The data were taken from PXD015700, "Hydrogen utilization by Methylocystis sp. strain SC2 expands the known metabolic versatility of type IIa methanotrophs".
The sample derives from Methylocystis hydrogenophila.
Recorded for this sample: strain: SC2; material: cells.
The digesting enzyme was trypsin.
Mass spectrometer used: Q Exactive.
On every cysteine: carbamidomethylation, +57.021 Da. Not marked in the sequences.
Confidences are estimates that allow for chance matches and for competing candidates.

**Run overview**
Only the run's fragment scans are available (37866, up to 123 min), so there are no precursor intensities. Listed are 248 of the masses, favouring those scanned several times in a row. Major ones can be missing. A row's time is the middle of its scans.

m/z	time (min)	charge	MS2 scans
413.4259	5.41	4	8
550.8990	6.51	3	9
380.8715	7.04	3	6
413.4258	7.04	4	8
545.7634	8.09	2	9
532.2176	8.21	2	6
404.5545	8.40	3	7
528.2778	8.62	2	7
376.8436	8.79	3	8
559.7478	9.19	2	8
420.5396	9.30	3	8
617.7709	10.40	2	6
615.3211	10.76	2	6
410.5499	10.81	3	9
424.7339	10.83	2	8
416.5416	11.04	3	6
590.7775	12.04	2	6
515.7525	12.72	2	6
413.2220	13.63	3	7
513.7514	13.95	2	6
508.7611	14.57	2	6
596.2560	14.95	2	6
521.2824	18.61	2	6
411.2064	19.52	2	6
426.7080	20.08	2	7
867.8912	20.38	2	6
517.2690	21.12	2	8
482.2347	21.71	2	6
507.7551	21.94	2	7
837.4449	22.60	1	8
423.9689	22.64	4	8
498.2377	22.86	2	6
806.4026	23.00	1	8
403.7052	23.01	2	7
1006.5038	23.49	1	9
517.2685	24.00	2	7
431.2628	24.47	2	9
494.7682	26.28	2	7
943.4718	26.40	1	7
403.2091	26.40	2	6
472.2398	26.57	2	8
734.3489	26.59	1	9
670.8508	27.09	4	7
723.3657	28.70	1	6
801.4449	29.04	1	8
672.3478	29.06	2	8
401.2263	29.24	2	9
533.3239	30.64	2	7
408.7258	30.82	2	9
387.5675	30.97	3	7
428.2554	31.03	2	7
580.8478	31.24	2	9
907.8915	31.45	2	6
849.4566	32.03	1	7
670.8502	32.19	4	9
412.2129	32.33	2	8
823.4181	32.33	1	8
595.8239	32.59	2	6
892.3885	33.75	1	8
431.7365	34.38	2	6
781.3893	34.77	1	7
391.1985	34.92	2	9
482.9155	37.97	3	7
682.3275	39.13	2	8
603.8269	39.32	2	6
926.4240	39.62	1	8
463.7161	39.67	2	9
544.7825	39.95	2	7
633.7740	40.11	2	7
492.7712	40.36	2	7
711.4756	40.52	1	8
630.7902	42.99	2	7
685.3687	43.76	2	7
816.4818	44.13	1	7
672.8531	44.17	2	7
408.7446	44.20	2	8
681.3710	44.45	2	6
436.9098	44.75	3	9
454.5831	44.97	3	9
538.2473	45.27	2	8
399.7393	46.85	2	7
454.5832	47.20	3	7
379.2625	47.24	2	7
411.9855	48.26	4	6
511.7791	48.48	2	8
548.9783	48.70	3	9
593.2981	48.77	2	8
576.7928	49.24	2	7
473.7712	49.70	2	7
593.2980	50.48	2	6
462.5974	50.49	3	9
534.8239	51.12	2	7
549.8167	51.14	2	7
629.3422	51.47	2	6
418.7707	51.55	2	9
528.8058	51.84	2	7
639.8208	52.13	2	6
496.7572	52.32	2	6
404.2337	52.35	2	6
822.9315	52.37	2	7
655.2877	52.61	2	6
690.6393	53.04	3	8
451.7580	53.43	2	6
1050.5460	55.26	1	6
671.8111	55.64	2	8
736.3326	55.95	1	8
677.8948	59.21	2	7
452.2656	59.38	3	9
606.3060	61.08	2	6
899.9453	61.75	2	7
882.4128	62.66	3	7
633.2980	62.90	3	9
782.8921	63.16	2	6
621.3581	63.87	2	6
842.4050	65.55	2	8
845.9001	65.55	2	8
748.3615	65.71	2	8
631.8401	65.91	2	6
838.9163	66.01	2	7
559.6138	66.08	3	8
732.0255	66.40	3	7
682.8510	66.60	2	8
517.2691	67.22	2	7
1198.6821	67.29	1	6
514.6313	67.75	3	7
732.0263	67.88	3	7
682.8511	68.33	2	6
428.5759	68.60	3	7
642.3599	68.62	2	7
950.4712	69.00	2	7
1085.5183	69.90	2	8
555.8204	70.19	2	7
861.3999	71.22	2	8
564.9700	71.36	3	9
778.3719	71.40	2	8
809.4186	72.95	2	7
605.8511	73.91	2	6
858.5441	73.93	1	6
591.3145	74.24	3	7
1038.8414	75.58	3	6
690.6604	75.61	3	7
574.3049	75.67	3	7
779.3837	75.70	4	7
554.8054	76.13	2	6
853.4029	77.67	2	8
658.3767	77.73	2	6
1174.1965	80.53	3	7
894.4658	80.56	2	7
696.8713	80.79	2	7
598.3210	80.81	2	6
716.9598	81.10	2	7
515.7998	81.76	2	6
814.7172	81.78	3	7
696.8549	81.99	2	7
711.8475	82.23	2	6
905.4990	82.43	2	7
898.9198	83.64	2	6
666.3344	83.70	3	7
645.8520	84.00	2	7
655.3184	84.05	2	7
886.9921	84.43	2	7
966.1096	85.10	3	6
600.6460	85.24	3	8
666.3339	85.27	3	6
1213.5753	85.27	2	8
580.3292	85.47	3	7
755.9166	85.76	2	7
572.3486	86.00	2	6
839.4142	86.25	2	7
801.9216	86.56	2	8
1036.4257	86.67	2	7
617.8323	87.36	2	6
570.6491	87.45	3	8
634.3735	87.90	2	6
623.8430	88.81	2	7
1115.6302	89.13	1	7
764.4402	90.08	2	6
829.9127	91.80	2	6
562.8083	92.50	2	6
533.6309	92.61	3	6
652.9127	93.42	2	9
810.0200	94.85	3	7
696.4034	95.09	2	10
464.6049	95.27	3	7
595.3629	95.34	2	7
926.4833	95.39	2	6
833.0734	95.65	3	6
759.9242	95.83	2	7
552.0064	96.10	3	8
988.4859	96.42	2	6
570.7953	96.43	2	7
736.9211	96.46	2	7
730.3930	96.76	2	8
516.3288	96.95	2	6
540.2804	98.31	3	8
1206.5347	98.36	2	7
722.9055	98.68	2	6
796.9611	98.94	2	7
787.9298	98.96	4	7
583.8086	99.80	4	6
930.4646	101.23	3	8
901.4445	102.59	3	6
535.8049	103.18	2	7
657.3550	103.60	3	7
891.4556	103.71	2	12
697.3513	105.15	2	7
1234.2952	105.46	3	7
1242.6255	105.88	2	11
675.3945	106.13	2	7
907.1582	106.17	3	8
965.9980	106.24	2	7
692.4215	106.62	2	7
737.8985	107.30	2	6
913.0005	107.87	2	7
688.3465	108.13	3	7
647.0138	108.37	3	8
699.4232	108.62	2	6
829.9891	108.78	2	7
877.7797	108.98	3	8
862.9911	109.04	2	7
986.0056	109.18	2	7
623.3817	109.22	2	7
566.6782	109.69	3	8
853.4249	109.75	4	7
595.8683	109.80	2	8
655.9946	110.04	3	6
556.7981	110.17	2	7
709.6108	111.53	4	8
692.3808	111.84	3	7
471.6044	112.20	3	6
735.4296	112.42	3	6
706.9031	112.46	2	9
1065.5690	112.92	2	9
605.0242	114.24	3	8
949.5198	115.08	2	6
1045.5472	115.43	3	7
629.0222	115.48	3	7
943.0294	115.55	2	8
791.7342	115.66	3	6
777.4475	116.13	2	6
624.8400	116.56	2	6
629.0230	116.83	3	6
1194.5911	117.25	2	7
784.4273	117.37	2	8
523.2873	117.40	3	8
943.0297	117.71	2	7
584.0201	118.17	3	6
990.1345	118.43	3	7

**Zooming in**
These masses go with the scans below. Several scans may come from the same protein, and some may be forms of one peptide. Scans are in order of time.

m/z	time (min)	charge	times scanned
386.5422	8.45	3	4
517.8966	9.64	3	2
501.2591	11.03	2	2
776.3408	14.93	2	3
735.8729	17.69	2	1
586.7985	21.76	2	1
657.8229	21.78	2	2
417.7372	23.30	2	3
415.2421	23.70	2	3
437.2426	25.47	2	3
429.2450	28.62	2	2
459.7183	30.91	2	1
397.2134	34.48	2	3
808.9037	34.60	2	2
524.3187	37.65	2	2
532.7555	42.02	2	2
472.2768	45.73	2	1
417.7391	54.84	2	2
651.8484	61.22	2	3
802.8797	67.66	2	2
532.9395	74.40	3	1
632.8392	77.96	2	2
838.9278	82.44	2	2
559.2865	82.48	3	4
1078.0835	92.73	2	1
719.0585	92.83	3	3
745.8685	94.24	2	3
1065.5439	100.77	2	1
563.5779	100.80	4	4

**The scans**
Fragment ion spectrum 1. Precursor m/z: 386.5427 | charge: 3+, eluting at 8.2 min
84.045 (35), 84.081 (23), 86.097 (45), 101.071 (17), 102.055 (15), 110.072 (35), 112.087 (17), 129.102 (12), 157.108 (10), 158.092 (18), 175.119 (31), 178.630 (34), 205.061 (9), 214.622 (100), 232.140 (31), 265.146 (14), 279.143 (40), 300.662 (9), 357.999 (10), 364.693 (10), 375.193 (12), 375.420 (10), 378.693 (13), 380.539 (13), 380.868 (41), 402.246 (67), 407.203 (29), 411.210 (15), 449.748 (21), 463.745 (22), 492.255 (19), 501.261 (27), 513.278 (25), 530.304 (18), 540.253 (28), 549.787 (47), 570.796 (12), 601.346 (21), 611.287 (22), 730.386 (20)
Marked peaks: 214.622 b3^2, 402.246 y4, 86.097 immonium L/I, 380.868 precursor-NH3^3, 279.143 b4^2, 84.045 immonium E-H2O, 175.119 y1, 232.140 y2, 407.203 b7^2, 540.253 b4-NH3, 501.261 y9^2, 513.278 y5-NH3, 463.745 b8^2, 611.287 b5-NH3, 601.346 y6, 730.386 y7, 492.255 b9^2, 158.092 y1-NH3, 530.304 y5, 112.087 immonium R-NH3, 101.071 immonium Q, 102.055 immonium E, 411.210 b3-NH3, 378.693 b6^2, 380.539 precursor-H2O^3, 157.108 b2^2
Top hit: RRDEAQGIGR
Confidence: near certain
From: ATP synthase subunit b (atpF, A0ABX6EFS8, Methylocystis rosea)

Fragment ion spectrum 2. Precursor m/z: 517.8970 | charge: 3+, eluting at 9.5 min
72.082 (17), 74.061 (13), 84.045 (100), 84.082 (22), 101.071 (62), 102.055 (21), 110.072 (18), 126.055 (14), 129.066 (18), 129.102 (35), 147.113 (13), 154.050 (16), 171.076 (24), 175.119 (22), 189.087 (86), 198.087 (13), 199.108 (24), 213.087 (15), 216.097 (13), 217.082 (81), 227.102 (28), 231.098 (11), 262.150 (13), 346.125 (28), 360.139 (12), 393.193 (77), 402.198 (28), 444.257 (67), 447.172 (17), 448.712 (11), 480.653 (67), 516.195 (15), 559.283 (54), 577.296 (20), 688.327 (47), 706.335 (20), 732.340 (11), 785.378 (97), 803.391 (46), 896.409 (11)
Marked peaks: 84.045 immonium E-H2O, 785.378 y7-H2O, 189.087 a2, 217.082 b2, 393.193 y7-H2O^2, 444.257 y4-H2O, 101.071 immonium Q, 559.283 y5-H2O, 688.327 y6-H2O, 803.391 y7, 346.125 b3, 227.102 int PE, 402.198 y7^2, 199.108 int PE-CO, 175.119 y1, 102.055 immonium E, 577.296 y5, 706.335 y6, 72.082 immonium V, 447.172 b4, 213.087 int ET-H2O, 516.195 b5-H2O, 262.150 y2, 198.087 int SQ-H2O, 216.097 int SQ, 74.061 immonium T, 360.139 int EET, 231.098 int ET
Top hit: SEETSSQPEDTVSR
Confidence: near certain
From: Uncharacterized protein (EHO51_10470, A0A3G8M6B5, Methylocystis rosea)

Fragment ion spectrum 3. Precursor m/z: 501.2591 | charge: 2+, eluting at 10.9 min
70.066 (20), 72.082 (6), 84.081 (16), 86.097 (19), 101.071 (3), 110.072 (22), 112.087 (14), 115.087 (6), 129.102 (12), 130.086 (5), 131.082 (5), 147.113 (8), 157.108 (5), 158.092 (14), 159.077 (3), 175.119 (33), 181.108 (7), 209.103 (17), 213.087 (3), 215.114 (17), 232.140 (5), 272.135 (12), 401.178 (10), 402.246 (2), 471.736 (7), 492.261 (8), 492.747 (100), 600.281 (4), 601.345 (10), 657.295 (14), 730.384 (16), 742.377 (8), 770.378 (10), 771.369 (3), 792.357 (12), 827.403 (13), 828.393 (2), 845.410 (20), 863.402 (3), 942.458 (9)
Relative to scan 1, this peptide measures about 156.10 Da lighter. Shared peaks include scan 1's y1, y2, y4, y6 and y7.
Marked peaks: 492.747 precursor-NH3^2, 175.119 y1, 845.410 y8, 86.097 immonium L/I, 215.114 y2-NH3, 730.384 y7, 112.087 immonium R-NH3, 158.092 y1-NH3, 657.295 b6, 827.403 b8, 272.135 b2, 601.345 y6, 770.378 b7, 401.178 b3, 157.108 y1-H2O, 232.140 y2, 101.071 immonium Q, 402.246 y4
Top hit: RDEAQGIGR
Confidence: near certain
From: ATP synthase subunit b (atpF, A0ABX6EFS8, Methylocystis rosea)

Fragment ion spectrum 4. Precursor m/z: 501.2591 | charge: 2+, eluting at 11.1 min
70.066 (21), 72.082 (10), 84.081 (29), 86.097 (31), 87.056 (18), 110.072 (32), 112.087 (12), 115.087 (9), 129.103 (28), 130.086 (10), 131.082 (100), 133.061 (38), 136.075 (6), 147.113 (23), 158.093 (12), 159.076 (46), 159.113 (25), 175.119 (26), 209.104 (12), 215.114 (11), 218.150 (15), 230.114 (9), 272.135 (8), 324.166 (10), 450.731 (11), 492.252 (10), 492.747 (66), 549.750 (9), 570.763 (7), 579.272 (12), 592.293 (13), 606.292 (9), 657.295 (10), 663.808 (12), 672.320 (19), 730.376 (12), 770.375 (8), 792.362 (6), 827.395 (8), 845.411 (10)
The same precursor as scan 3 and at about the same time. Shared peaks include scan 3's b2, b6, b7, b8, y1, y7 and y8.
Marked peaks: 492.747 precursor-NH3^2, 86.097 immonium L/I, 175.119 y1, 158.093 y1-NH3, 112.087 immonium R-NH3, 730.376 y7, 215.114 y2-NH3, 845.411 y8, 492.252 precursor-H2O^2, 657.295 b6, 827.395 b8, 770.375 b7, 272.135 b2
Top hit: RDEAQGIGR
Confidence: near certain
From: ATP synthase subunit b (atpF, A0ABX6EFS8, Methylocystis rosea)

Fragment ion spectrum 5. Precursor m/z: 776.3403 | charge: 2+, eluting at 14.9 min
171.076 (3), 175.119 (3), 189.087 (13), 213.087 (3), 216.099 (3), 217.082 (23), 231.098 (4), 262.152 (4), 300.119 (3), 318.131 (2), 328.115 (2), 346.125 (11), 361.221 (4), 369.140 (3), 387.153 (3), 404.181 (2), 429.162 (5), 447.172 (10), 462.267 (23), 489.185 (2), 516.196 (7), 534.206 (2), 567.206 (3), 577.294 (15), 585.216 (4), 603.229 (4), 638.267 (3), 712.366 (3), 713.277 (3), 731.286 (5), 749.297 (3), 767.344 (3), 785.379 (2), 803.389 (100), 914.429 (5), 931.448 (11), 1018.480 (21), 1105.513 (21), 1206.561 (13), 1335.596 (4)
The same neutral mass as scan 2, in a different charge state, but 5 min later. The peaks in common include scan 2's b2, b3, b4, y1, y2, y5 and y7.
Marked peaks: 803.389 y7, 217.082 b2, 462.267 y4, 1105.513 y10, 1018.480 y9, 577.294 y5, 1206.561 y11, 189.087 a2, 346.125 b3, 931.448 y8, 447.172 b4, 516.196 b5-H2O, 429.162 b4-H2O, 731.286 b7-H2O, 914.429 y8-NH3, 603.229 b6-H2O, 262.152 y2, 361.221 y3, 1335.596 y12, 231.098 int ET, 175.119 y1, 213.087 int ET-H2O, 767.344 precursor-H2O^2, 216.099 int SQ, 749.297 b7, 534.206 b5, 785.379 y7-H2O, 328.115 b3-H2O, 404.181 int TSSQ, 318.131 a3
Top hit: SEETSSQPEDTVSR
Confidence: near certain
From: Uncharacterized protein (EHO51_10470, A0A3G8M6B5, Methylocystis rosea)

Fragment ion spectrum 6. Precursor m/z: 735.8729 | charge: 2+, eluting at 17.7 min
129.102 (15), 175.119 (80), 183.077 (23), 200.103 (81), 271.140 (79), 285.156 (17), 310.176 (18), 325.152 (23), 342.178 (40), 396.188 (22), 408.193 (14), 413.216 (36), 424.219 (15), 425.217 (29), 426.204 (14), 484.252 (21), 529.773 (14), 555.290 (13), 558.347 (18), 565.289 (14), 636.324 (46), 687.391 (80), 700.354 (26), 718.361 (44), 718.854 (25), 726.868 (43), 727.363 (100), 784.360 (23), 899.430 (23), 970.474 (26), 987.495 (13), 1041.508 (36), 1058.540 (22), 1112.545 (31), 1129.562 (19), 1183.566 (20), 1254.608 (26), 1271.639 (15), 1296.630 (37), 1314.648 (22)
Marked peaks: 727.363 precursor-NH3^2, 200.103 b2, 687.391 y5, 175.119 y1, 271.140 b3, 636.324 y12^2, 726.868 precursor-H2O^2, 342.178 b4, 1296.630 b13, 1041.508 y9-NH3, 413.216 b5, 1112.545 y10-NH3, 1254.608 y12-NH3, 970.474 y8-NH3, 700.354 y13^2, 784.360 b9, 325.152 b4-NH3, 899.430 y7-NH3, 183.077 b2-NH3, 396.188 b5-NH3, 1058.540 y9, 484.252 b6, 1129.562 y10, 558.347 y4, 285.156 int AAAA, 1271.639 y12, 565.289 y10^2, 529.773 y9^2, 987.495 y8, 555.290 b7
Top hit: AQAAAAANDENLRR
Confidence: near certain
From: ATP synthase subunit b (atpF, A0ABX6EFS8, Methylocystis rosea)

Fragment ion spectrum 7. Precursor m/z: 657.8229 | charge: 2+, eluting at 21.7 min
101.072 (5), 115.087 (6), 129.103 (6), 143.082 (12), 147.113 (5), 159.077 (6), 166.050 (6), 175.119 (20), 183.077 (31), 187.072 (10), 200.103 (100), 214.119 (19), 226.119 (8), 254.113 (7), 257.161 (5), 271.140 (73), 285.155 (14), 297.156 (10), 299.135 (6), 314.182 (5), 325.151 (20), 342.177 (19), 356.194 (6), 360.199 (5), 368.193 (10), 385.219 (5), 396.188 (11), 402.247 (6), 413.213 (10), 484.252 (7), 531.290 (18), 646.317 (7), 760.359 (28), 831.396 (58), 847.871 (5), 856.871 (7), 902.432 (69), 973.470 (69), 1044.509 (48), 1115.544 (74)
Relative to scan 6, this peptide measures about 156.10 Da lighter. The peaks in common include scan 6's b2, b3, b4, b5, b6 and y1. Shifted by that mass: scan 6's y4 to 402.247 (y3 here), y5 to 531.290 (y4 here), y8 to 831.396 (y7 here), y9 to 902.432 (y8 here), y10 to 973.470 (y9 here).
Marked peaks: 200.103 b2, 1115.544 y11, 271.140 b3, 973.470 y9, 902.432 y8, 831.396 y7, 1044.509 y10, 183.077 b2-NH3, 760.359 y6, 175.119 y1, 325.151 b4-NH3, 342.177 b4, 214.119 int AAA, 531.290 y4, 285.155 int AAAA, 143.082 int AA, 396.188 b5-NH3, 413.213 b5, 254.113 b3-NH3, 484.252 b6, 646.317 y5, 115.087 int AA-CO, 402.247 y3, 385.219 y3-NH3, 101.072 immonium Q, 314.182 a4
Top hit: AQAAAAANDENLR
Confidence: near certain
From: ATP synthase subunit b (atpF, A0ABX6EFS8, Methylocystis rosea)

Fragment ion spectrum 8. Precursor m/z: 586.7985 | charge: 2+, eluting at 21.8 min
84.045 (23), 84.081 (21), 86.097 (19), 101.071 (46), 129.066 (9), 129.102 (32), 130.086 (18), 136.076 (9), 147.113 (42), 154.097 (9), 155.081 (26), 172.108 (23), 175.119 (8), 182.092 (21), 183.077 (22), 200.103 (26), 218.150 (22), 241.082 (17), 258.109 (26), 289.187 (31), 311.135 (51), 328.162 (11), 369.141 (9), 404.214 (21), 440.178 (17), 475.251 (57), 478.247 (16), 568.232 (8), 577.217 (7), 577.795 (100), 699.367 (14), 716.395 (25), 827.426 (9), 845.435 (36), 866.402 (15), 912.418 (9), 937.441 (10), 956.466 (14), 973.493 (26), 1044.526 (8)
Marked peaks: 577.795 precursor-H2O^2, 475.251 y5, 311.135 b3-NH3, 101.071 a1, 147.113 y1, 845.435 y8, 129.102 y1-H2O, 289.187 y3, 200.103 b2, 258.109 int QE, 973.493 y9, 716.395 y7, 84.045 immonium E-H2O, 172.108 a2, 183.077 b2-NH3, 218.150 y2, 404.214 y4, 182.092 b2-H2O, 84.081 immonium K-NH3, 86.097 immonium L/I, 130.086 y1-NH3, 440.178 b4-NH3, 478.247 y9-H2O^2, 866.402 b8-H2O, 699.367 y7-NH3, 956.466 y9-NH3, 328.162 b3, 937.441 b9-H2O, 827.426 y8-H2O, 568.232 b5-NH3, 1044.526 y10
Top hit: QAQEQIADAAK
Confidence: near certain
From: Small ribosomal subunit protein uS2 (rpsB, A0A3G8M3G0, Methylocystis rosea)

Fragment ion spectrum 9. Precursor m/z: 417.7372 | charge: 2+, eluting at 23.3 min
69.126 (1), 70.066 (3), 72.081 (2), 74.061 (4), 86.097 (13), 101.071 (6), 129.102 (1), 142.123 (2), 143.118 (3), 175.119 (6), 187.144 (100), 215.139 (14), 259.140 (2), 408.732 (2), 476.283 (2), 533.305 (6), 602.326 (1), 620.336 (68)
Marked peaks: 187.144 a2, 620.336 y6, 215.139 b2, 86.097 immonium L/I, 175.119 y1, 533.305 y5, 74.061 a1, 476.283 y4, 259.140 y2-NH3, 408.732 precursor-H2O^2, 602.326 y6-H2O
Top hit: TISGSITR
Confidence: near certain
From: Small ribosomal subunit protein uS2 (rpsB, A0A3G8M3G0, Methylocystis rosea)

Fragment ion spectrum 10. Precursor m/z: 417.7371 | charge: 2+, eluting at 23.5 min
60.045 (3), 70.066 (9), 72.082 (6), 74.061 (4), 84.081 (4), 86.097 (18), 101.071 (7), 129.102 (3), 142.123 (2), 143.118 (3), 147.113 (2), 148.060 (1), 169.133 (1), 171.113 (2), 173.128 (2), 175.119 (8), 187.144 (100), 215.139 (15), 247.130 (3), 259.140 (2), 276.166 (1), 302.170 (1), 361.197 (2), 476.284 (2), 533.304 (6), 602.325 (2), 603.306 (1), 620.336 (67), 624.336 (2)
The same precursor as scan 9 and at about the same time. Shared peaks include scan 9's b2, y1, y4, y5 and y6.
Marked peaks: 187.144 a2, 620.336 y6, 86.097 immonium L/I, 215.139 b2, 175.119 y1, 533.304 y5, 74.061 a1, 60.045 immonium S, 259.140 y2-NH3, 602.325 y6-H2O, 476.284 y4, 302.170 b3, 276.166 y2, 603.306 y6-NH3
Top hit: TISGSITR
Confidence: near certain
From: Small ribosomal subunit protein uS2 (rpsB, A0A3G8M3G0, Methylocystis rosea)

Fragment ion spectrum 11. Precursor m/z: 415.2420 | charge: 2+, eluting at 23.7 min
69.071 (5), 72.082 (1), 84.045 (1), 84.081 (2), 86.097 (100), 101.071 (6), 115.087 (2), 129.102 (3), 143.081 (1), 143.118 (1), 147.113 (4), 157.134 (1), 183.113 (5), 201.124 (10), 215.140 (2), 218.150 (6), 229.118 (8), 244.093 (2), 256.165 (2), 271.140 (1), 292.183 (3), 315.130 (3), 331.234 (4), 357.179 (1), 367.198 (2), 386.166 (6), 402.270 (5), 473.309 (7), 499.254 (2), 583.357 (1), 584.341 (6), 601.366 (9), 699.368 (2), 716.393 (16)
Marked peaks: 86.097 immonium L/I, 716.393 y7, 201.124 a2, 601.366 y6, 229.118 b2, 473.309 y5, 386.166 int DQAA, 101.071 immonium Q, 584.341 y6-NH3, 218.150 y2, 402.270 y4, 331.234 y3, 147.113 y1, 315.130 int DQA, 129.102 y1-H2O, 84.081 immonium K-NH3, 115.087 int AA-CO, 499.254 b5, 244.093 int DQ, 256.165 int AAL, 699.368 y7-NH3, 84.045 immonium Q-NH3, 271.140 int QAA, 143.081 int AA, 357.179 b3
Top hit: IDQAALAK
Confidence: near certain
From: ATP synthase subunit b (atpF, A0ABX6EFS8, Methylocystis rosea)

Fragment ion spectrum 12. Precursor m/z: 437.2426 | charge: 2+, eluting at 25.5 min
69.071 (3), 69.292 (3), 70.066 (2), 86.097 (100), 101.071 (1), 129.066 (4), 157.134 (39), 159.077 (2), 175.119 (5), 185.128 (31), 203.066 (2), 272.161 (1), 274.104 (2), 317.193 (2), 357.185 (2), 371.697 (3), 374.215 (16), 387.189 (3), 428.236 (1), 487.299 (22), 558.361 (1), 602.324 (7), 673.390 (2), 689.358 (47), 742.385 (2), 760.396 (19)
Marked peaks: 86.097 immonium L/I, 689.358 y7, 157.134 a2, 185.128 b2, 487.299 y5, 760.396 y8, 374.215 y4, 602.324 y6, 175.119 y1, 129.066 int GA, 387.189 b4, 371.697 y8-H2O^2, 742.385 y8-H2O, 274.104 int ASD, 357.185 y4-NH3, 317.193 y3, 159.077 int AS, 203.066 int SD, 101.071 int GA-CO, 272.161 b3, 428.236 precursor-H2O^2
Top hit: IASDLGAAR
Confidence: near certain
From: ATP synthase subunit b (atpF, A0ABX6EFS8, Methylocystis rosea)

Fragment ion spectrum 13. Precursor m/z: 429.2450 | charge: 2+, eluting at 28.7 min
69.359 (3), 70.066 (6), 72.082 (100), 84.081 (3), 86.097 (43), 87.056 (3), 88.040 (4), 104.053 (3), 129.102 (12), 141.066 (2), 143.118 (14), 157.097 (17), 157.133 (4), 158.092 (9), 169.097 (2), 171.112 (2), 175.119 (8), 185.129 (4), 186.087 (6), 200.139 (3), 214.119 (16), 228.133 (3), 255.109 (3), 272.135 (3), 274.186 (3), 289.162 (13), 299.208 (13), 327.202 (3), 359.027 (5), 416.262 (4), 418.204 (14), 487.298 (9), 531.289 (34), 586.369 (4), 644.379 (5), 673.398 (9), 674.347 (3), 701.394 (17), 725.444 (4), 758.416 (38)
Marked peaks: 72.082 immonium V, 86.097 immonium L/I, 758.416 y7, 531.289 y4, 157.097 b2, 701.394 y6, 214.119 b3, 418.204 y3, 143.118 int GI-CO, 299.208 a4, 289.162 y2, 129.102 a2, 158.092 y1-NH3, 175.119 y1, 644.379 y5, 228.133 int GGI, 272.135 y2-NH3, 87.056 immonium N, 327.202 b4, 171.112 int GI
Top hit: VGGIIENR
Confidence: near certain
From: ATP synthase subunit b (atpF, A0ABX6EFS8, Methylocystis rosea)

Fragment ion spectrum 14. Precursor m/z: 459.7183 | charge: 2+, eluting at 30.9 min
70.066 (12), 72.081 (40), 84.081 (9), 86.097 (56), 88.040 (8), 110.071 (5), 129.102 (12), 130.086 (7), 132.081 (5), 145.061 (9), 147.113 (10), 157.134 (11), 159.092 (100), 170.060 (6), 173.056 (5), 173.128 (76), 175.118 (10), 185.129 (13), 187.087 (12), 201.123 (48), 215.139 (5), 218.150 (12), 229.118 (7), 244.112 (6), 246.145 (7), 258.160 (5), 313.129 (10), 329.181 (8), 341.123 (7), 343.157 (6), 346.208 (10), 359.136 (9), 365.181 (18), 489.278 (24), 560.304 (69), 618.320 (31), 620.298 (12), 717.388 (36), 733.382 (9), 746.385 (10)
Marked peaks: 159.092 immonium W, 560.304 y5, 201.123 y2-NH3, 72.081 immonium V, 365.181 y6-NH3^2, 129.102 y1-H2O, 218.150 y2, 346.208 y3, 746.385 y6, 147.113 y1, 145.061 a2, 359.136 b3, 84.081 immonium K-NH3, 88.040 a1, 329.181 y3-NH3, 341.123 b3-H2O, 130.086 y1-NH3, 173.056 b2
Top hit: DGWVDQAK
Confidence: near certain
From: Small ribosomal subunit protein uS2 (rpsB, A0A3G8M3G0, Methylocystis rosea)

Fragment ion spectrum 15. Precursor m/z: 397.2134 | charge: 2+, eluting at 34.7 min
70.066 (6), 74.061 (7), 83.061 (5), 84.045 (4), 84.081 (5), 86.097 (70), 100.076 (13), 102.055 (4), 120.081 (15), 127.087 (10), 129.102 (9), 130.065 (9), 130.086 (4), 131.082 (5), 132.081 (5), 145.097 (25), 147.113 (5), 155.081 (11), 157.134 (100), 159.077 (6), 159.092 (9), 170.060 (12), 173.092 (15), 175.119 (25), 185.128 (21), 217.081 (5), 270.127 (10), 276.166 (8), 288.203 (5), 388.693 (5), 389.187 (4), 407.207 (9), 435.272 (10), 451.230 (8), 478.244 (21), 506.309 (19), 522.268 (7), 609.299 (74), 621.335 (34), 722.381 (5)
Marked peaks: 86.097 immonium L/I, 621.335 y5, 145.097 a2, 175.119 y1, 506.309 y4, 173.092 b2, 120.081 immonium F, 155.081 b2-H2O, 435.272 y3, 74.061 immonium T, 722.381 y6, 288.203 y2
Top hit: ATDAFIR
Confidence: very likely
From: Uncharacterized protein (EHO51_10470, A0A3G8M6B5, Methylocystis rosea)

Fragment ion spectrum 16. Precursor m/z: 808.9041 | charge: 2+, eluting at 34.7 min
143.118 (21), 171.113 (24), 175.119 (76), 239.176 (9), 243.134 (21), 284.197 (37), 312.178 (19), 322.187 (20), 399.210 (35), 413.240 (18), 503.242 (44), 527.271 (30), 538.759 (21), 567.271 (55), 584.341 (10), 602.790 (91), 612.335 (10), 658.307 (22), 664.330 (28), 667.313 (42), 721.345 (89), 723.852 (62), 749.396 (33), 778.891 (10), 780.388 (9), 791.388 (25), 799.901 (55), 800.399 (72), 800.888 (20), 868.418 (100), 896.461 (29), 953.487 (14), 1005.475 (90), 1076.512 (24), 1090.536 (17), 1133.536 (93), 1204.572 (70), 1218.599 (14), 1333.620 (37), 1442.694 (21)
Marked peaks: 868.418 y7, 1133.536 y10, 602.790 y11^2, 1005.475 y8, 721.345 y6, 175.119 y1, 800.399 precursor-NH3^2, 1204.572 y11, 723.852 y13^2, 799.901 precursor-H2O^2, 567.271 y10^2, 503.242 y8^2, 667.313 y12^2, 1333.620 y12, 284.197 b3, 399.210 y3, 749.396 b8, 527.271 y4, 896.461 b9, 664.330 y5, 171.113 b2, 1076.512 y9, 658.307 y12-H2O^2, 1442.694 b14, 143.118 a2, 538.759 y9^2, 243.134 int LE, 312.178 y2, 413.240 b4, 1090.536 b11, 1218.599 b12, 953.487 b10, 612.335 b7, 584.341 a7, 780.388 y14^2
Top hit: GLLEAGAHFGHQSHR
Confidence: near certain
From: Small ribosomal subunit protein uS2 (rpsB, A0A3G8M3G0, Methylocystis rosea)

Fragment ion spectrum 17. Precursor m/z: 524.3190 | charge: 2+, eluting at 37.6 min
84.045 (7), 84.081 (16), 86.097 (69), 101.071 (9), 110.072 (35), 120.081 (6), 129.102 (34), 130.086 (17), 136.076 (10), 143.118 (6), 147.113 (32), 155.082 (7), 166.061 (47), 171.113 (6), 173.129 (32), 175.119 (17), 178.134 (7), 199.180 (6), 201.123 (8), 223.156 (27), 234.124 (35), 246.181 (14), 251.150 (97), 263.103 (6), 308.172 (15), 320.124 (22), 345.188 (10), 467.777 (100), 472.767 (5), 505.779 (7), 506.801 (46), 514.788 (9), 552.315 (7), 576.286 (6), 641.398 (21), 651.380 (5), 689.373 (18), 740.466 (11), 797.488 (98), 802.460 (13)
Marked peaks: 467.777 y9^2, 797.488 y8, 251.150 b2, 86.097 immonium L/I, 110.072 immonium H, 129.102 y1-H2O, 147.113 y1, 223.156 a2, 641.398 y6, 689.373 b7, 130.086 y1-NH3, 84.081 immonium K-NH3, 308.172 b3, 246.181 y2, 802.460 b8, 740.466 y7, 345.188 b7^2, 101.071 immonium Q, 155.082 int GP, 84.045 immonium Q-NH3
Top hit: LHGVGPQLVK
Confidence: near certain
From: Small ribosomal subunit protein uS2 (rpsB, A0A3G8M3G0, Methylocystis rosea)

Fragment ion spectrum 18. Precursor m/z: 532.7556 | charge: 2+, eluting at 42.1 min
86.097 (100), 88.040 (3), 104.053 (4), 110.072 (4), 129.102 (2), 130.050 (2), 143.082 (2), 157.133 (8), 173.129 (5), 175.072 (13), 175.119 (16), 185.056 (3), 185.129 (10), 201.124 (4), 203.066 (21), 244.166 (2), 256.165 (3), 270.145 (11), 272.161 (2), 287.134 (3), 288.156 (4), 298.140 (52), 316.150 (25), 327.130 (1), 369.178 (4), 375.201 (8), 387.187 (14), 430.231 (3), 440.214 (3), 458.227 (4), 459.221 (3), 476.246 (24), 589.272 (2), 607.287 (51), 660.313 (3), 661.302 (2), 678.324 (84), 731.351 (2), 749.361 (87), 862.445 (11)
Marked peaks: 86.097 immonium L/I, 749.361 y7, 678.324 y6, 298.140 b3-H2O, 607.287 y5, 316.150 b3, 476.246 y4, 203.066 b2, 175.119 y1, 387.187 b4, 175.072 a2, 862.445 y8, 185.129 int LA, 375.201 y3, 157.133 int LA-CO, 173.129 int SL-CO, 288.156 a3, 458.227 b5, 369.178 b4-H2O, 104.053 immonium M, 201.124 int SL, 185.056 b2-H2O, 256.165 int LAA, 287.134 y2-NH3, 660.313 y6-H2O, 440.214 b5-H2O, 459.221 y4-NH3, 88.040 a1, 430.231 a5, 143.082 int AA, 731.351 y7-H2O, 272.161 int SLA, 661.302 y6-NH3
Top hit: DSLAAMTAER
Confidence: near certain
From: Uncharacterized protein (EHO51_10470, A0A3G8M6B5, Methylocystis rosea)

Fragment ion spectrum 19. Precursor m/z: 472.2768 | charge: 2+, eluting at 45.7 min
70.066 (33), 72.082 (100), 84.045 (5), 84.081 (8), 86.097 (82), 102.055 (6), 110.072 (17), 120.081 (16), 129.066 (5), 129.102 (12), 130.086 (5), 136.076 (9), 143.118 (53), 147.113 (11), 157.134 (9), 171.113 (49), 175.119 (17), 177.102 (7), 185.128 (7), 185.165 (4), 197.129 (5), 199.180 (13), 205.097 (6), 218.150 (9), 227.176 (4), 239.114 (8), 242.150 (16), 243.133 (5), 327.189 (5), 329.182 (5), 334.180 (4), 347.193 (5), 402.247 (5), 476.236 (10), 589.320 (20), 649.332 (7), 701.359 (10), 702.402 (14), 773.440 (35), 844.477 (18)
Marked peaks: 72.082 immonium V, 86.097 immonium L/I, 143.118 a2, 171.113 b2, 773.440 y7, 589.320 y5, 844.477 y8, 242.150 b3, 702.402 y6, 199.180 int LL-CO, 129.102 y1-H2O, 147.113 y1, 476.236 y4, 218.150 y2, 157.134 int AL-CO, 84.081 immonium K-NH3, 185.128 int AL, 102.055 immonium E, 84.045 immonium E-H2O, 347.193 y3, 329.182 y3-H2O, 130.086 y1-NH3, 243.133 int LE, 227.176 int LL
Top hit: VAALLEEAK
Confidence: near certain
From: TetR family transcriptional regulator (EHO51_11850, A0A3G8M9B0, Methylocystis rosea)

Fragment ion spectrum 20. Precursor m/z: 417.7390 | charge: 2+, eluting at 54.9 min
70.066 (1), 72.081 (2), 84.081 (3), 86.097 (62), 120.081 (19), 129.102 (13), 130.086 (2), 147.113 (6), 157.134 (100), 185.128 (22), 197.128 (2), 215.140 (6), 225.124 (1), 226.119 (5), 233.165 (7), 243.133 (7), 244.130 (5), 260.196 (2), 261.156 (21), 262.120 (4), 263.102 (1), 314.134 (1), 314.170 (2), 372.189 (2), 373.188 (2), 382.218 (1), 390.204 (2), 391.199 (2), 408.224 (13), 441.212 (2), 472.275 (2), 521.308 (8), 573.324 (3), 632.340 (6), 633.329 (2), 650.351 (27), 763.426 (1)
Marked peaks: 157.134 a2, 86.097 immonium L/I, 650.351 y5, 185.128 b2, 261.156 y2, 120.081 immonium F, 129.102 y1-H2O, 408.224 y3, 521.308 y4, 243.133 int IE, 632.340 y5-H2O, 147.113 y1, 215.140 int IE-CO, 244.130 y2-NH3, 262.120 int FN, 84.081 immonium K-NH3, 633.329 y5-NH3, 314.170 b3, 391.199 y3-NH3, 390.204 int ELF, 372.189 int ELF-H2O, 130.086 y1-NH3, 382.218 y6^2, 225.124 int IE-H2O
Top hit: AIELFNK
Confidence: near certain
From: Uncharacterized protein (EHO51_10470, A0A3G8M6B5, Methylocystis rosea)

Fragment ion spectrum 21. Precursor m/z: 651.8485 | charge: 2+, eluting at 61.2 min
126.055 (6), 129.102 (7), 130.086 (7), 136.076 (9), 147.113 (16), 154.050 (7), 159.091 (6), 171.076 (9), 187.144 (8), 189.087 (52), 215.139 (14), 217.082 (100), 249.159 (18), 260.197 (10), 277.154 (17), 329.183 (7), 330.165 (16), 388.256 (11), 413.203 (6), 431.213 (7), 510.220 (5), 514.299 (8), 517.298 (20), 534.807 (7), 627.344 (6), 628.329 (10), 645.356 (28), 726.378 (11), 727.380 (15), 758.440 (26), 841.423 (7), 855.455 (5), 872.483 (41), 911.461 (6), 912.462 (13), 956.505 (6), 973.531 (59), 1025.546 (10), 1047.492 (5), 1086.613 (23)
Marked peaks: 217.082 b2, 973.531 y8, 189.087 a2, 872.483 y7, 645.356 y5, 758.440 y6, 1086.613 y9, 517.298 y4, 147.113 y1, 330.165 b3, 215.139 int LT, 388.256 y3, 260.197 y2, 628.329 y5-NH3, 187.144 int LT-CO, 130.086 y1-NH3, 534.807 y9-H2O^2, 129.102 y1-H2O, 431.213 b4, 329.183 int LTN, 413.203 b4-H2O, 627.344 y5-H2O, 956.505 y8-NH3, 855.455 y7-NH3
Top hit: SELTNLQEQLK
Confidence: near certain
From: Uncharacterized protein (EHO51_10470, A0A3G8M6B5, Methylocystis rosea)

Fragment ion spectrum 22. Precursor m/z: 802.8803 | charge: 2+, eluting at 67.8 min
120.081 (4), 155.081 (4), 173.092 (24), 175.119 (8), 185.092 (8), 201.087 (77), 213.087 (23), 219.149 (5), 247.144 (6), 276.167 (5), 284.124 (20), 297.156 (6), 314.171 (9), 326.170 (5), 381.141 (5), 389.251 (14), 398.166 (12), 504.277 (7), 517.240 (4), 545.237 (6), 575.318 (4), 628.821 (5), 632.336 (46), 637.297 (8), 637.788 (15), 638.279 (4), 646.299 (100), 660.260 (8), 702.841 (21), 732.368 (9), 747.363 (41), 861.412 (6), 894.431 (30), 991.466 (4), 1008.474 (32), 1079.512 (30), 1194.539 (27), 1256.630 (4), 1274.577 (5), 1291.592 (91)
Marked peaks: 646.299 y12^2, 1291.592 y12, 201.087 b2, 632.336 y6, 747.363 y7, 1008.474 y9, 1079.512 y10, 894.431 y8, 1194.539 y11, 173.092 a2, 213.087 int PD, 702.841 y13^2, 284.124 int PDA, 637.788 y12-NH3^2, 389.251 y3, 398.166 int PDAN, 314.171 b3, 175.119 y1, 660.260 int PDANFD, 185.092 int PD-CO, 637.297 y12-H2O^2, 504.277 y4, 545.237 int PDANF, 276.167 y2, 326.170 int LPD, 120.081 immonium F, 575.318 y5
Top hit: AELPDANFDGADLTR
Confidence: near certain
From: Pentapeptide repeat-containing protein (F7D13_08130, A0ABX6EH96, Methylocystis rosea)

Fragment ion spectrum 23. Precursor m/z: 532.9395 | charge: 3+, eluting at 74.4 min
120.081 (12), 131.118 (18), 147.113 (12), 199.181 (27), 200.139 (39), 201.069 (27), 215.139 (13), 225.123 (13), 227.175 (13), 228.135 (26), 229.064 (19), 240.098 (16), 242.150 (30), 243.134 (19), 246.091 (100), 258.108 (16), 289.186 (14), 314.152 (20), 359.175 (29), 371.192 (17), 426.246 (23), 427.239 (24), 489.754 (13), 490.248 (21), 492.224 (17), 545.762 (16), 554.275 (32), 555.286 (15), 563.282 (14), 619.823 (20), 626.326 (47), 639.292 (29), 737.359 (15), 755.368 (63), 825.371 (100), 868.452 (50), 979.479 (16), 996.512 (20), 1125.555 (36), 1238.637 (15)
Marked peaks: 246.091 b2, 755.368 y7, 868.452 y8, 626.326 y6, 200.139 y2-H2O, 1125.555 y10, 554.275 y10-H2O^2, 242.150 int QL, 359.175 b3, 199.181 int II-CO, 228.135 int NI, 426.246 y4, 490.248 y9-NH3^2, 996.512 y9, 619.823 y11^2, 229.064 b2-NH3, 243.134 int IE, 371.192 int IEQ, 240.098 int EQ-H2O, 979.479 y9-NH3, 258.108 int EQ, 555.286 y5, 737.359 y7-H2O, 1238.637 y11, 563.282 y10^2, 289.186 y3, 215.139 int IE-CO, 227.175 int II, 225.123 int IE-H2O, 489.754 y9-H2O^2, 147.113 y1
Top hit: MNIIEQLEAEHAAK
Confidence: near certain
From: Large ribosomal subunit protein bL19 (rplS, A0A3G8M4M1, Methylocystis rosea)

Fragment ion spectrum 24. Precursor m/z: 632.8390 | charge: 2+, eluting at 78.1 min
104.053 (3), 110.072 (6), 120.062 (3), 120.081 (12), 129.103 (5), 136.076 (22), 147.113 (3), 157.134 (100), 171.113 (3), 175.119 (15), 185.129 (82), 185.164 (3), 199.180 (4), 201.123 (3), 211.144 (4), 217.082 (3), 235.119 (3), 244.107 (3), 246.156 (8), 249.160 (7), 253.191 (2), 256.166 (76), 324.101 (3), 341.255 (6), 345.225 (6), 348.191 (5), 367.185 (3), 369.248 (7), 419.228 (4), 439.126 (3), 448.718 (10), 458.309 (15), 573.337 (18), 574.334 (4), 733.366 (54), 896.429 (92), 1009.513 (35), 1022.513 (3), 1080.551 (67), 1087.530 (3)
Marked peaks: 157.134 a2, 896.429 y7, 185.129 b2, 256.166 b3, 1080.551 y9, 733.366 y6, 1009.513 y8, 136.076 immonium Y, 573.337 y5, 175.119 y1, 458.309 y4, 448.718 y7^2, 246.156 y2, 369.248 b4, 341.255 a4, 345.225 y3, 348.191 int ALY, 324.101 int YC, 439.126 int YCD, 367.185 y6^2, 171.113 int VA
Top hit: AIALYCDLVAR
Confidence: near certain
From: Small ribosomal subunit protein uS2 (rpsB, A0A3G8M3G0, Methylocystis rosea)

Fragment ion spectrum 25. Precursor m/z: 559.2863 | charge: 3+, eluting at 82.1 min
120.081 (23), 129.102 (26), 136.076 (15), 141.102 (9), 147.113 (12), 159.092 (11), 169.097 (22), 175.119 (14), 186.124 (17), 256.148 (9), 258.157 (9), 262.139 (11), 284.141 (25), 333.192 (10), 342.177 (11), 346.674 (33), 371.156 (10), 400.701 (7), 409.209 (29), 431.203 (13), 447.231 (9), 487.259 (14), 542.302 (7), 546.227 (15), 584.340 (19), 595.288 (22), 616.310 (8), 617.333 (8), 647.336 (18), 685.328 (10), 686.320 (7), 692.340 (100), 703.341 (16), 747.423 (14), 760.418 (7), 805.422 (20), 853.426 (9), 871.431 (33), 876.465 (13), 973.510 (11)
Marked peaks: 692.340 y5, 346.674 y5^2, 871.431 b9, 409.209 y3, 129.102 y1-H2O, 284.141 int PW, 120.081 immonium F, 595.288 y4, 169.097 b2-NH3, 805.422 y6, 186.124 b2, 703.341 b7, 487.259 y8^2, 876.465 y7, 147.113 y1, 159.092 immonium W, 973.510 y8, 262.139 y2, 371.156 int PADS, 685.328 b7-H2O, 333.192 b3, 853.426 b9-H2O, 616.310 b6, 400.701 b8^2, 686.320 b7-NH3
Top hit: GKFPADSPALPWFDK
Confidence: near certain
From: Uncharacterized protein (EHO51_10470, A0A3G8M6B5, Methylocystis rosea)

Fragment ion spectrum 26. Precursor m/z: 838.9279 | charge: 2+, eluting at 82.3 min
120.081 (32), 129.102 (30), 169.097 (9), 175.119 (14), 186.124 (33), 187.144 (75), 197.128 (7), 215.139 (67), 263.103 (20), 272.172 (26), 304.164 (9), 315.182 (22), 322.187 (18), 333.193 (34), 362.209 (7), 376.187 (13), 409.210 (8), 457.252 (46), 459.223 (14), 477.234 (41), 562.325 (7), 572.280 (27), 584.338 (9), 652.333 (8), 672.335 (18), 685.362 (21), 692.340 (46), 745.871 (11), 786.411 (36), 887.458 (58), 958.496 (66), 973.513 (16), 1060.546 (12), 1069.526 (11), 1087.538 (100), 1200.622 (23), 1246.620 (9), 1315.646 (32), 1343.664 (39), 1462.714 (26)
Marked peaks: 692.340 y5, 1343.664 y12, 333.193 b3, 186.124 b2, 120.081 immonium F, 129.102 y1-H2O, 315.182 b3-H2O, 672.335 y12^2, 973.513 y8, 1060.546 y9, 745.871 y13^2, 169.097 b2-NH3, 1246.620 y11, 409.210 y3
Top hit: GKFPADSPALPWFDK via the M+1 peak
Confidence: near certain
From: Uncharacterized protein (EHO51_10470, A0A3G8M6B5, Methylocystis rosea)

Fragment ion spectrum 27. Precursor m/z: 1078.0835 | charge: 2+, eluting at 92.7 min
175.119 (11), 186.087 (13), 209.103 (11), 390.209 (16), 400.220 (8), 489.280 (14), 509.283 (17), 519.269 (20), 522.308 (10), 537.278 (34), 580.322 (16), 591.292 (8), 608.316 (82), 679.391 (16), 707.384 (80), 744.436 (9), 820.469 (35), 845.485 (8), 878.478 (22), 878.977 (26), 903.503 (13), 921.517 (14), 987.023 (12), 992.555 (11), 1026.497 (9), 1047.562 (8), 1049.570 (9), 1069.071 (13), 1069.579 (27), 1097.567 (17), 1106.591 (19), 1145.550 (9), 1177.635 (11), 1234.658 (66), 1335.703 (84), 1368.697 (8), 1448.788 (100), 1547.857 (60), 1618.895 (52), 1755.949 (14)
Marked peaks: 1448.788 y15, 1335.703 y14, 608.316 b6, 707.384 b7, 1234.658 y13, 1547.857 y16, 1618.895 y17, 820.469 b8, 537.278 b5, 1069.579 precursor-NH3^2, 878.977 y18^2 iso1, 878.478 y18^2, 519.269 b5-H2O, 1106.591 y11, 509.283 a5, 580.322 a6, 679.391 a7, 1755.949 y18, 921.517 b9, 1069.071 precursor-H2O^2, 903.503 b9-H2O, 186.087 b2, 992.555 y10, 209.103 int HA, 1177.635 y12, 175.119 y1, 1049.570 b11, 744.436 y8, 591.292 b6-NH3, 400.220 b4, 845.485 y9
Top hit: ANLTHAVLTGANFTAAVVTGAR
Confidence: near certain
From: Pentapeptide repeat-containing protein (F7D13_08130, A0ABX6EH96, Methylocystis rosea)

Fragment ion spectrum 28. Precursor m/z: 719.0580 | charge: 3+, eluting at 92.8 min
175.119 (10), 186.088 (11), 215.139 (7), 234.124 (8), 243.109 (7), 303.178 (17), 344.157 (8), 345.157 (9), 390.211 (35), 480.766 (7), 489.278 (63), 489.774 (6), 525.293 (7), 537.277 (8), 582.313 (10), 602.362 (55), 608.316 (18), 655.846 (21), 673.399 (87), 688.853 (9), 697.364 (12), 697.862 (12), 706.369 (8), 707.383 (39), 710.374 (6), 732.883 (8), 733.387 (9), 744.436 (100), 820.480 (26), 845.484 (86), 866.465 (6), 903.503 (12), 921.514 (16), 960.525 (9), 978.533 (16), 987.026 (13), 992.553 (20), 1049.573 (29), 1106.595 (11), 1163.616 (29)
Same neutral mass as scan 27, in a different charge state and at about the same time. Recurring here: that scan's b7, b9, b11, y1, y8, y9, y10 and y11.
Marked peaks: 744.436 y8, 673.399 y7, 845.484 y9, 602.362 y6, 707.383 b7, 1163.616 b12, 1049.573 b11, 655.846 b13^2, 992.553 y10, 608.316 b6, 303.178 y3, 978.533 b10, 921.514 b9, 697.862 b14-NH3^2, 697.364 b14-H2O^2, 903.503 b9-H2O, 186.088 b2, 1106.595 y11, 582.313 b12^2, 175.119 y1, 960.525 b10-H2O, 733.387 b15-H2O^2 iso1, 706.369 b14^2, 732.883 b15-H2O^2, 537.277 b5, 344.157 int TGAN, 215.139 int LT, 480.766 b10-H2O^2, 243.109 int GAN, 525.293 b11^2, 489.774 b10^2
Top hit: ANLTHAVLTGANFTAAVVTGAR
Confidence: near certain
From: Pentapeptide repeat-containing protein (F7D13_08130, A0ABX6EH96, Methylocystis rosea)

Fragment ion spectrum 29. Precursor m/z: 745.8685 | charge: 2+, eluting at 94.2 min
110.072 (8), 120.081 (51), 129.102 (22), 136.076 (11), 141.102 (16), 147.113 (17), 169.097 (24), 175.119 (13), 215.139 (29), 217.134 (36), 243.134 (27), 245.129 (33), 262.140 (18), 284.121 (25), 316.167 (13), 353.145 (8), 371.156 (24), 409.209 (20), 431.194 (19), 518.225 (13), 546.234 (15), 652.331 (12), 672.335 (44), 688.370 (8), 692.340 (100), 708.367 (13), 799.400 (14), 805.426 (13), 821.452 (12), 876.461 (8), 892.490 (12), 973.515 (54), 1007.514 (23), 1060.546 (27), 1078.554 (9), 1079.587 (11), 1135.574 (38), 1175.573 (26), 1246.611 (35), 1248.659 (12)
Compared with scan 25, this peptide measures about 185.11 Da lighter. Shared peaks include that scan's y1, y2, y3, y5, y6, y7 and y8. Moved by the same mass: that scan's b6 to 431.194 (b4 here), b7 to 518.225 (b5 here).
Marked peaks: 692.340 y5, 973.515 y8, 120.081 immonium F, 672.335 y12^2, 217.134 a2, 1246.611 y11, 245.129 b2, 1060.546 y9, 1175.573 y10, 371.156 int PADS, 169.097 int PA, 129.102 y1-H2O, 409.209 y3, 431.194 b4, 262.140 y2, 147.113 y1, 141.102 int PA-CO, 546.234 int PWFD, 799.400 b8, 316.167 b3, 805.426 y6, 518.225 b5, 876.461 y7
Top hit: FPADSPALPWFDK
Confidence: near certain
From: Uncharacterized protein (EHO51_10470, A0A3G8M6B5, Methylocystis rosea)
Probable co-eluting peptide: ELLGADALEQLYR [z=2] - 175.119 y1, 243.134 b2, 708.367 y5, 821.452 y6, 892.490 y7, 1007.514 y8, 1078.554 y9, 1135.574 y10, 1248.659 y11

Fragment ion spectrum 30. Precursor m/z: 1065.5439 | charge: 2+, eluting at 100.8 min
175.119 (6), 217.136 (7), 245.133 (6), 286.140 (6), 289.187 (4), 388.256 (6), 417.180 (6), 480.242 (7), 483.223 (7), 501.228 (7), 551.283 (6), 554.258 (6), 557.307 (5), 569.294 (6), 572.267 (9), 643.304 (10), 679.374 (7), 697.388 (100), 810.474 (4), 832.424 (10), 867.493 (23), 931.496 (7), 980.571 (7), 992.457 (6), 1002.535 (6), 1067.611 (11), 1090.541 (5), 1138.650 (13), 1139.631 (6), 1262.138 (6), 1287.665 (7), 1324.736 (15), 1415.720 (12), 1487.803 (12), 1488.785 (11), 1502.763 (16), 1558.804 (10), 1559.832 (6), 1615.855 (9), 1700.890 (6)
Marked peaks: no ion series assigned
Top hit: unknown

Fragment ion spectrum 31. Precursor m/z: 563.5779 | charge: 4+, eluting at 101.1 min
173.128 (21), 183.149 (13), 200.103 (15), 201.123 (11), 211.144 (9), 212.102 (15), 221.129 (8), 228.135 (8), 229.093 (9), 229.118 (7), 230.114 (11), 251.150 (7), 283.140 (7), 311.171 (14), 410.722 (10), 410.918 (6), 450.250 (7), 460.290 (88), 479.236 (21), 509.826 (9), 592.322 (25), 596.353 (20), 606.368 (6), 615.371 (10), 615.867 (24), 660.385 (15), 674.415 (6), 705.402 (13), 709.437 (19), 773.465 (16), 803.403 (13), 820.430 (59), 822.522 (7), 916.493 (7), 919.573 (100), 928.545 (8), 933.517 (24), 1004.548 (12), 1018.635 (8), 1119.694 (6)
Marked peaks: 919.573 y8, 460.290 y8^2, 820.430 b7, 592.322 b5, 933.517 b8, 615.867 y11-NH3^2, 173.128 int TV-CO, 479.236 b4, 596.353 y5, 709.437 y6, 660.385 int PLLHQA, 212.102 int QT-H2O, 200.103 int AQ, 705.402 b6, 803.403 b7-NH3, 183.149 int PL-CO, 1004.548 b9, 230.114 int QT, 201.123 int TV, 410.722 b7^2, 615.371 y11-H2O^2, 509.826 y9^2, 211.144 int PL, 229.093 b2, 228.135 int NI, 1018.635 y9, 916.493 b8-NH3, 822.522 y7, 251.150 int IH, 229.118 int ID, 1119.694 y10
Top hit: NNIHIIDLAQTVPLLHQALK
Confidence: near certain
From: Small ribosomal subunit protein uS2 (rpsB, A0A3G8M3G0, Methylocystis rosea)

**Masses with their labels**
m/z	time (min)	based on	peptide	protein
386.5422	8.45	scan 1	RRDEAQGIGR	atpF
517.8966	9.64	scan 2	SEETSSQPEDTVSR	Uncharacterized protein (A0A3G8M6B5)
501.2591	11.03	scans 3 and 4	RDEAQGIGR	atpF
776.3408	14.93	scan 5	SEETSSQPEDTVSR	Uncharacterized protein (A0A3G8M6B5)
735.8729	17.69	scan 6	AQAAAAANDENLRR	atpF
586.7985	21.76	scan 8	QAQEQIADAAK	rpsB
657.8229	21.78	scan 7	AQAAAAANDENLR	atpF
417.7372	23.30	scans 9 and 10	TISGSITR	rpsB
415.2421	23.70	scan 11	IDQAALAK	atpF
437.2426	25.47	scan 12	IASDLGAAR	atpF
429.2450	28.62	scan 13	VGGIIENR	atpF
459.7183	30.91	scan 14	DGWVDQAK	rpsB
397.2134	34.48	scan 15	ATDAFIR	Uncharacterized protein (A0A3G8M6B5)
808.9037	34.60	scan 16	GLLEAGAHFGHQSHR	rpsB
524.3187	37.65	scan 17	LHGVGPQLVK	rpsB
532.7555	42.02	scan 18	DSLAAMTAER	Uncharacterized protein (A0A3G8M6B5)
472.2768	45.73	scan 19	VAALLEEAK	TetR family transcriptional regulator (A0A3G8M9B0)
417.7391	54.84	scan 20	AIELFNK	Uncharacterized protein (A0A3G8M6B5)
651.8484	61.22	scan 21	SELTNLQEQLK	Uncharacterized protein (A0A3G8M6B5)
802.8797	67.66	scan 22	AELPDANFDGADLTR	Pentapeptide repeat-containing protein (A0ABX6EH96)
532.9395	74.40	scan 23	MNIIEQLEAEHAAK	rplS
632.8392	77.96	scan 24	AIALYCDLVAR	rpsB
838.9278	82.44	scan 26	GKFPADSPALPWFDK via the M+1 peak	Uncharacterized protein (A0A3G8M6B5)
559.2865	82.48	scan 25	GKFPADSPALPWFDK	Uncharacterized protein (A0A3G8M6B5)
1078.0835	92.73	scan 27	ANLTHAVLTGANFTAAVVTGAR	Pentapeptide repeat-containing protein (A0ABX6EH96)
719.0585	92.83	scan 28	ANLTHAVLTGANFTAAVVTGAR	Pentapeptide repeat-containing protein (A0ABX6EH96)
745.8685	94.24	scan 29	FPADSPALPWFDK	Uncharacterized protein (A0A3G8M6B5)
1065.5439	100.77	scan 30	unknown	-
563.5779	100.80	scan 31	NNIHIIDLAQTVPLLHQALK	rpsB

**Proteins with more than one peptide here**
- Scans 1, 3, 4, 6, 7, 11, 12 and 13: 7 peptides of ATP synthase subunit b (atpF, A0ABX6EFS8, Methylocystis rosea). These scans cover residues 82-89, 93-101, 107-130 and 193-200 of its 206 residues.
- Scans 2, 5, 15, 18, 20, 21, 25, 26 and 29: 7 peptides of Uncharacterized protein (EHO51_10470, A0A3G8M6B5, Methylocystis rosea). These scans cover residues 2-26, 58-67, 138-152, 167-173 and 179-185 of its 197 residues.
- Scans 8, 9, 10, 14, 16, 17, 24 and 31: 7 peptides of Small ribosomal subunit protein uS2 (rpsB, A0A3G8M3G0, Methylocystis rosea). These scans cover residues 10-24, 38-57, 77-87, 108-115, 210-220, 292-301 and 338-345 of its 350 residues.
- Scans 22, 27 and 28: 2 peptides of Pentapeptide repeat-containing protein (F7D13_08130, A0ABX6EH96, Methylocystis rosea). These scans cover residues 166-202 of its 217 residues.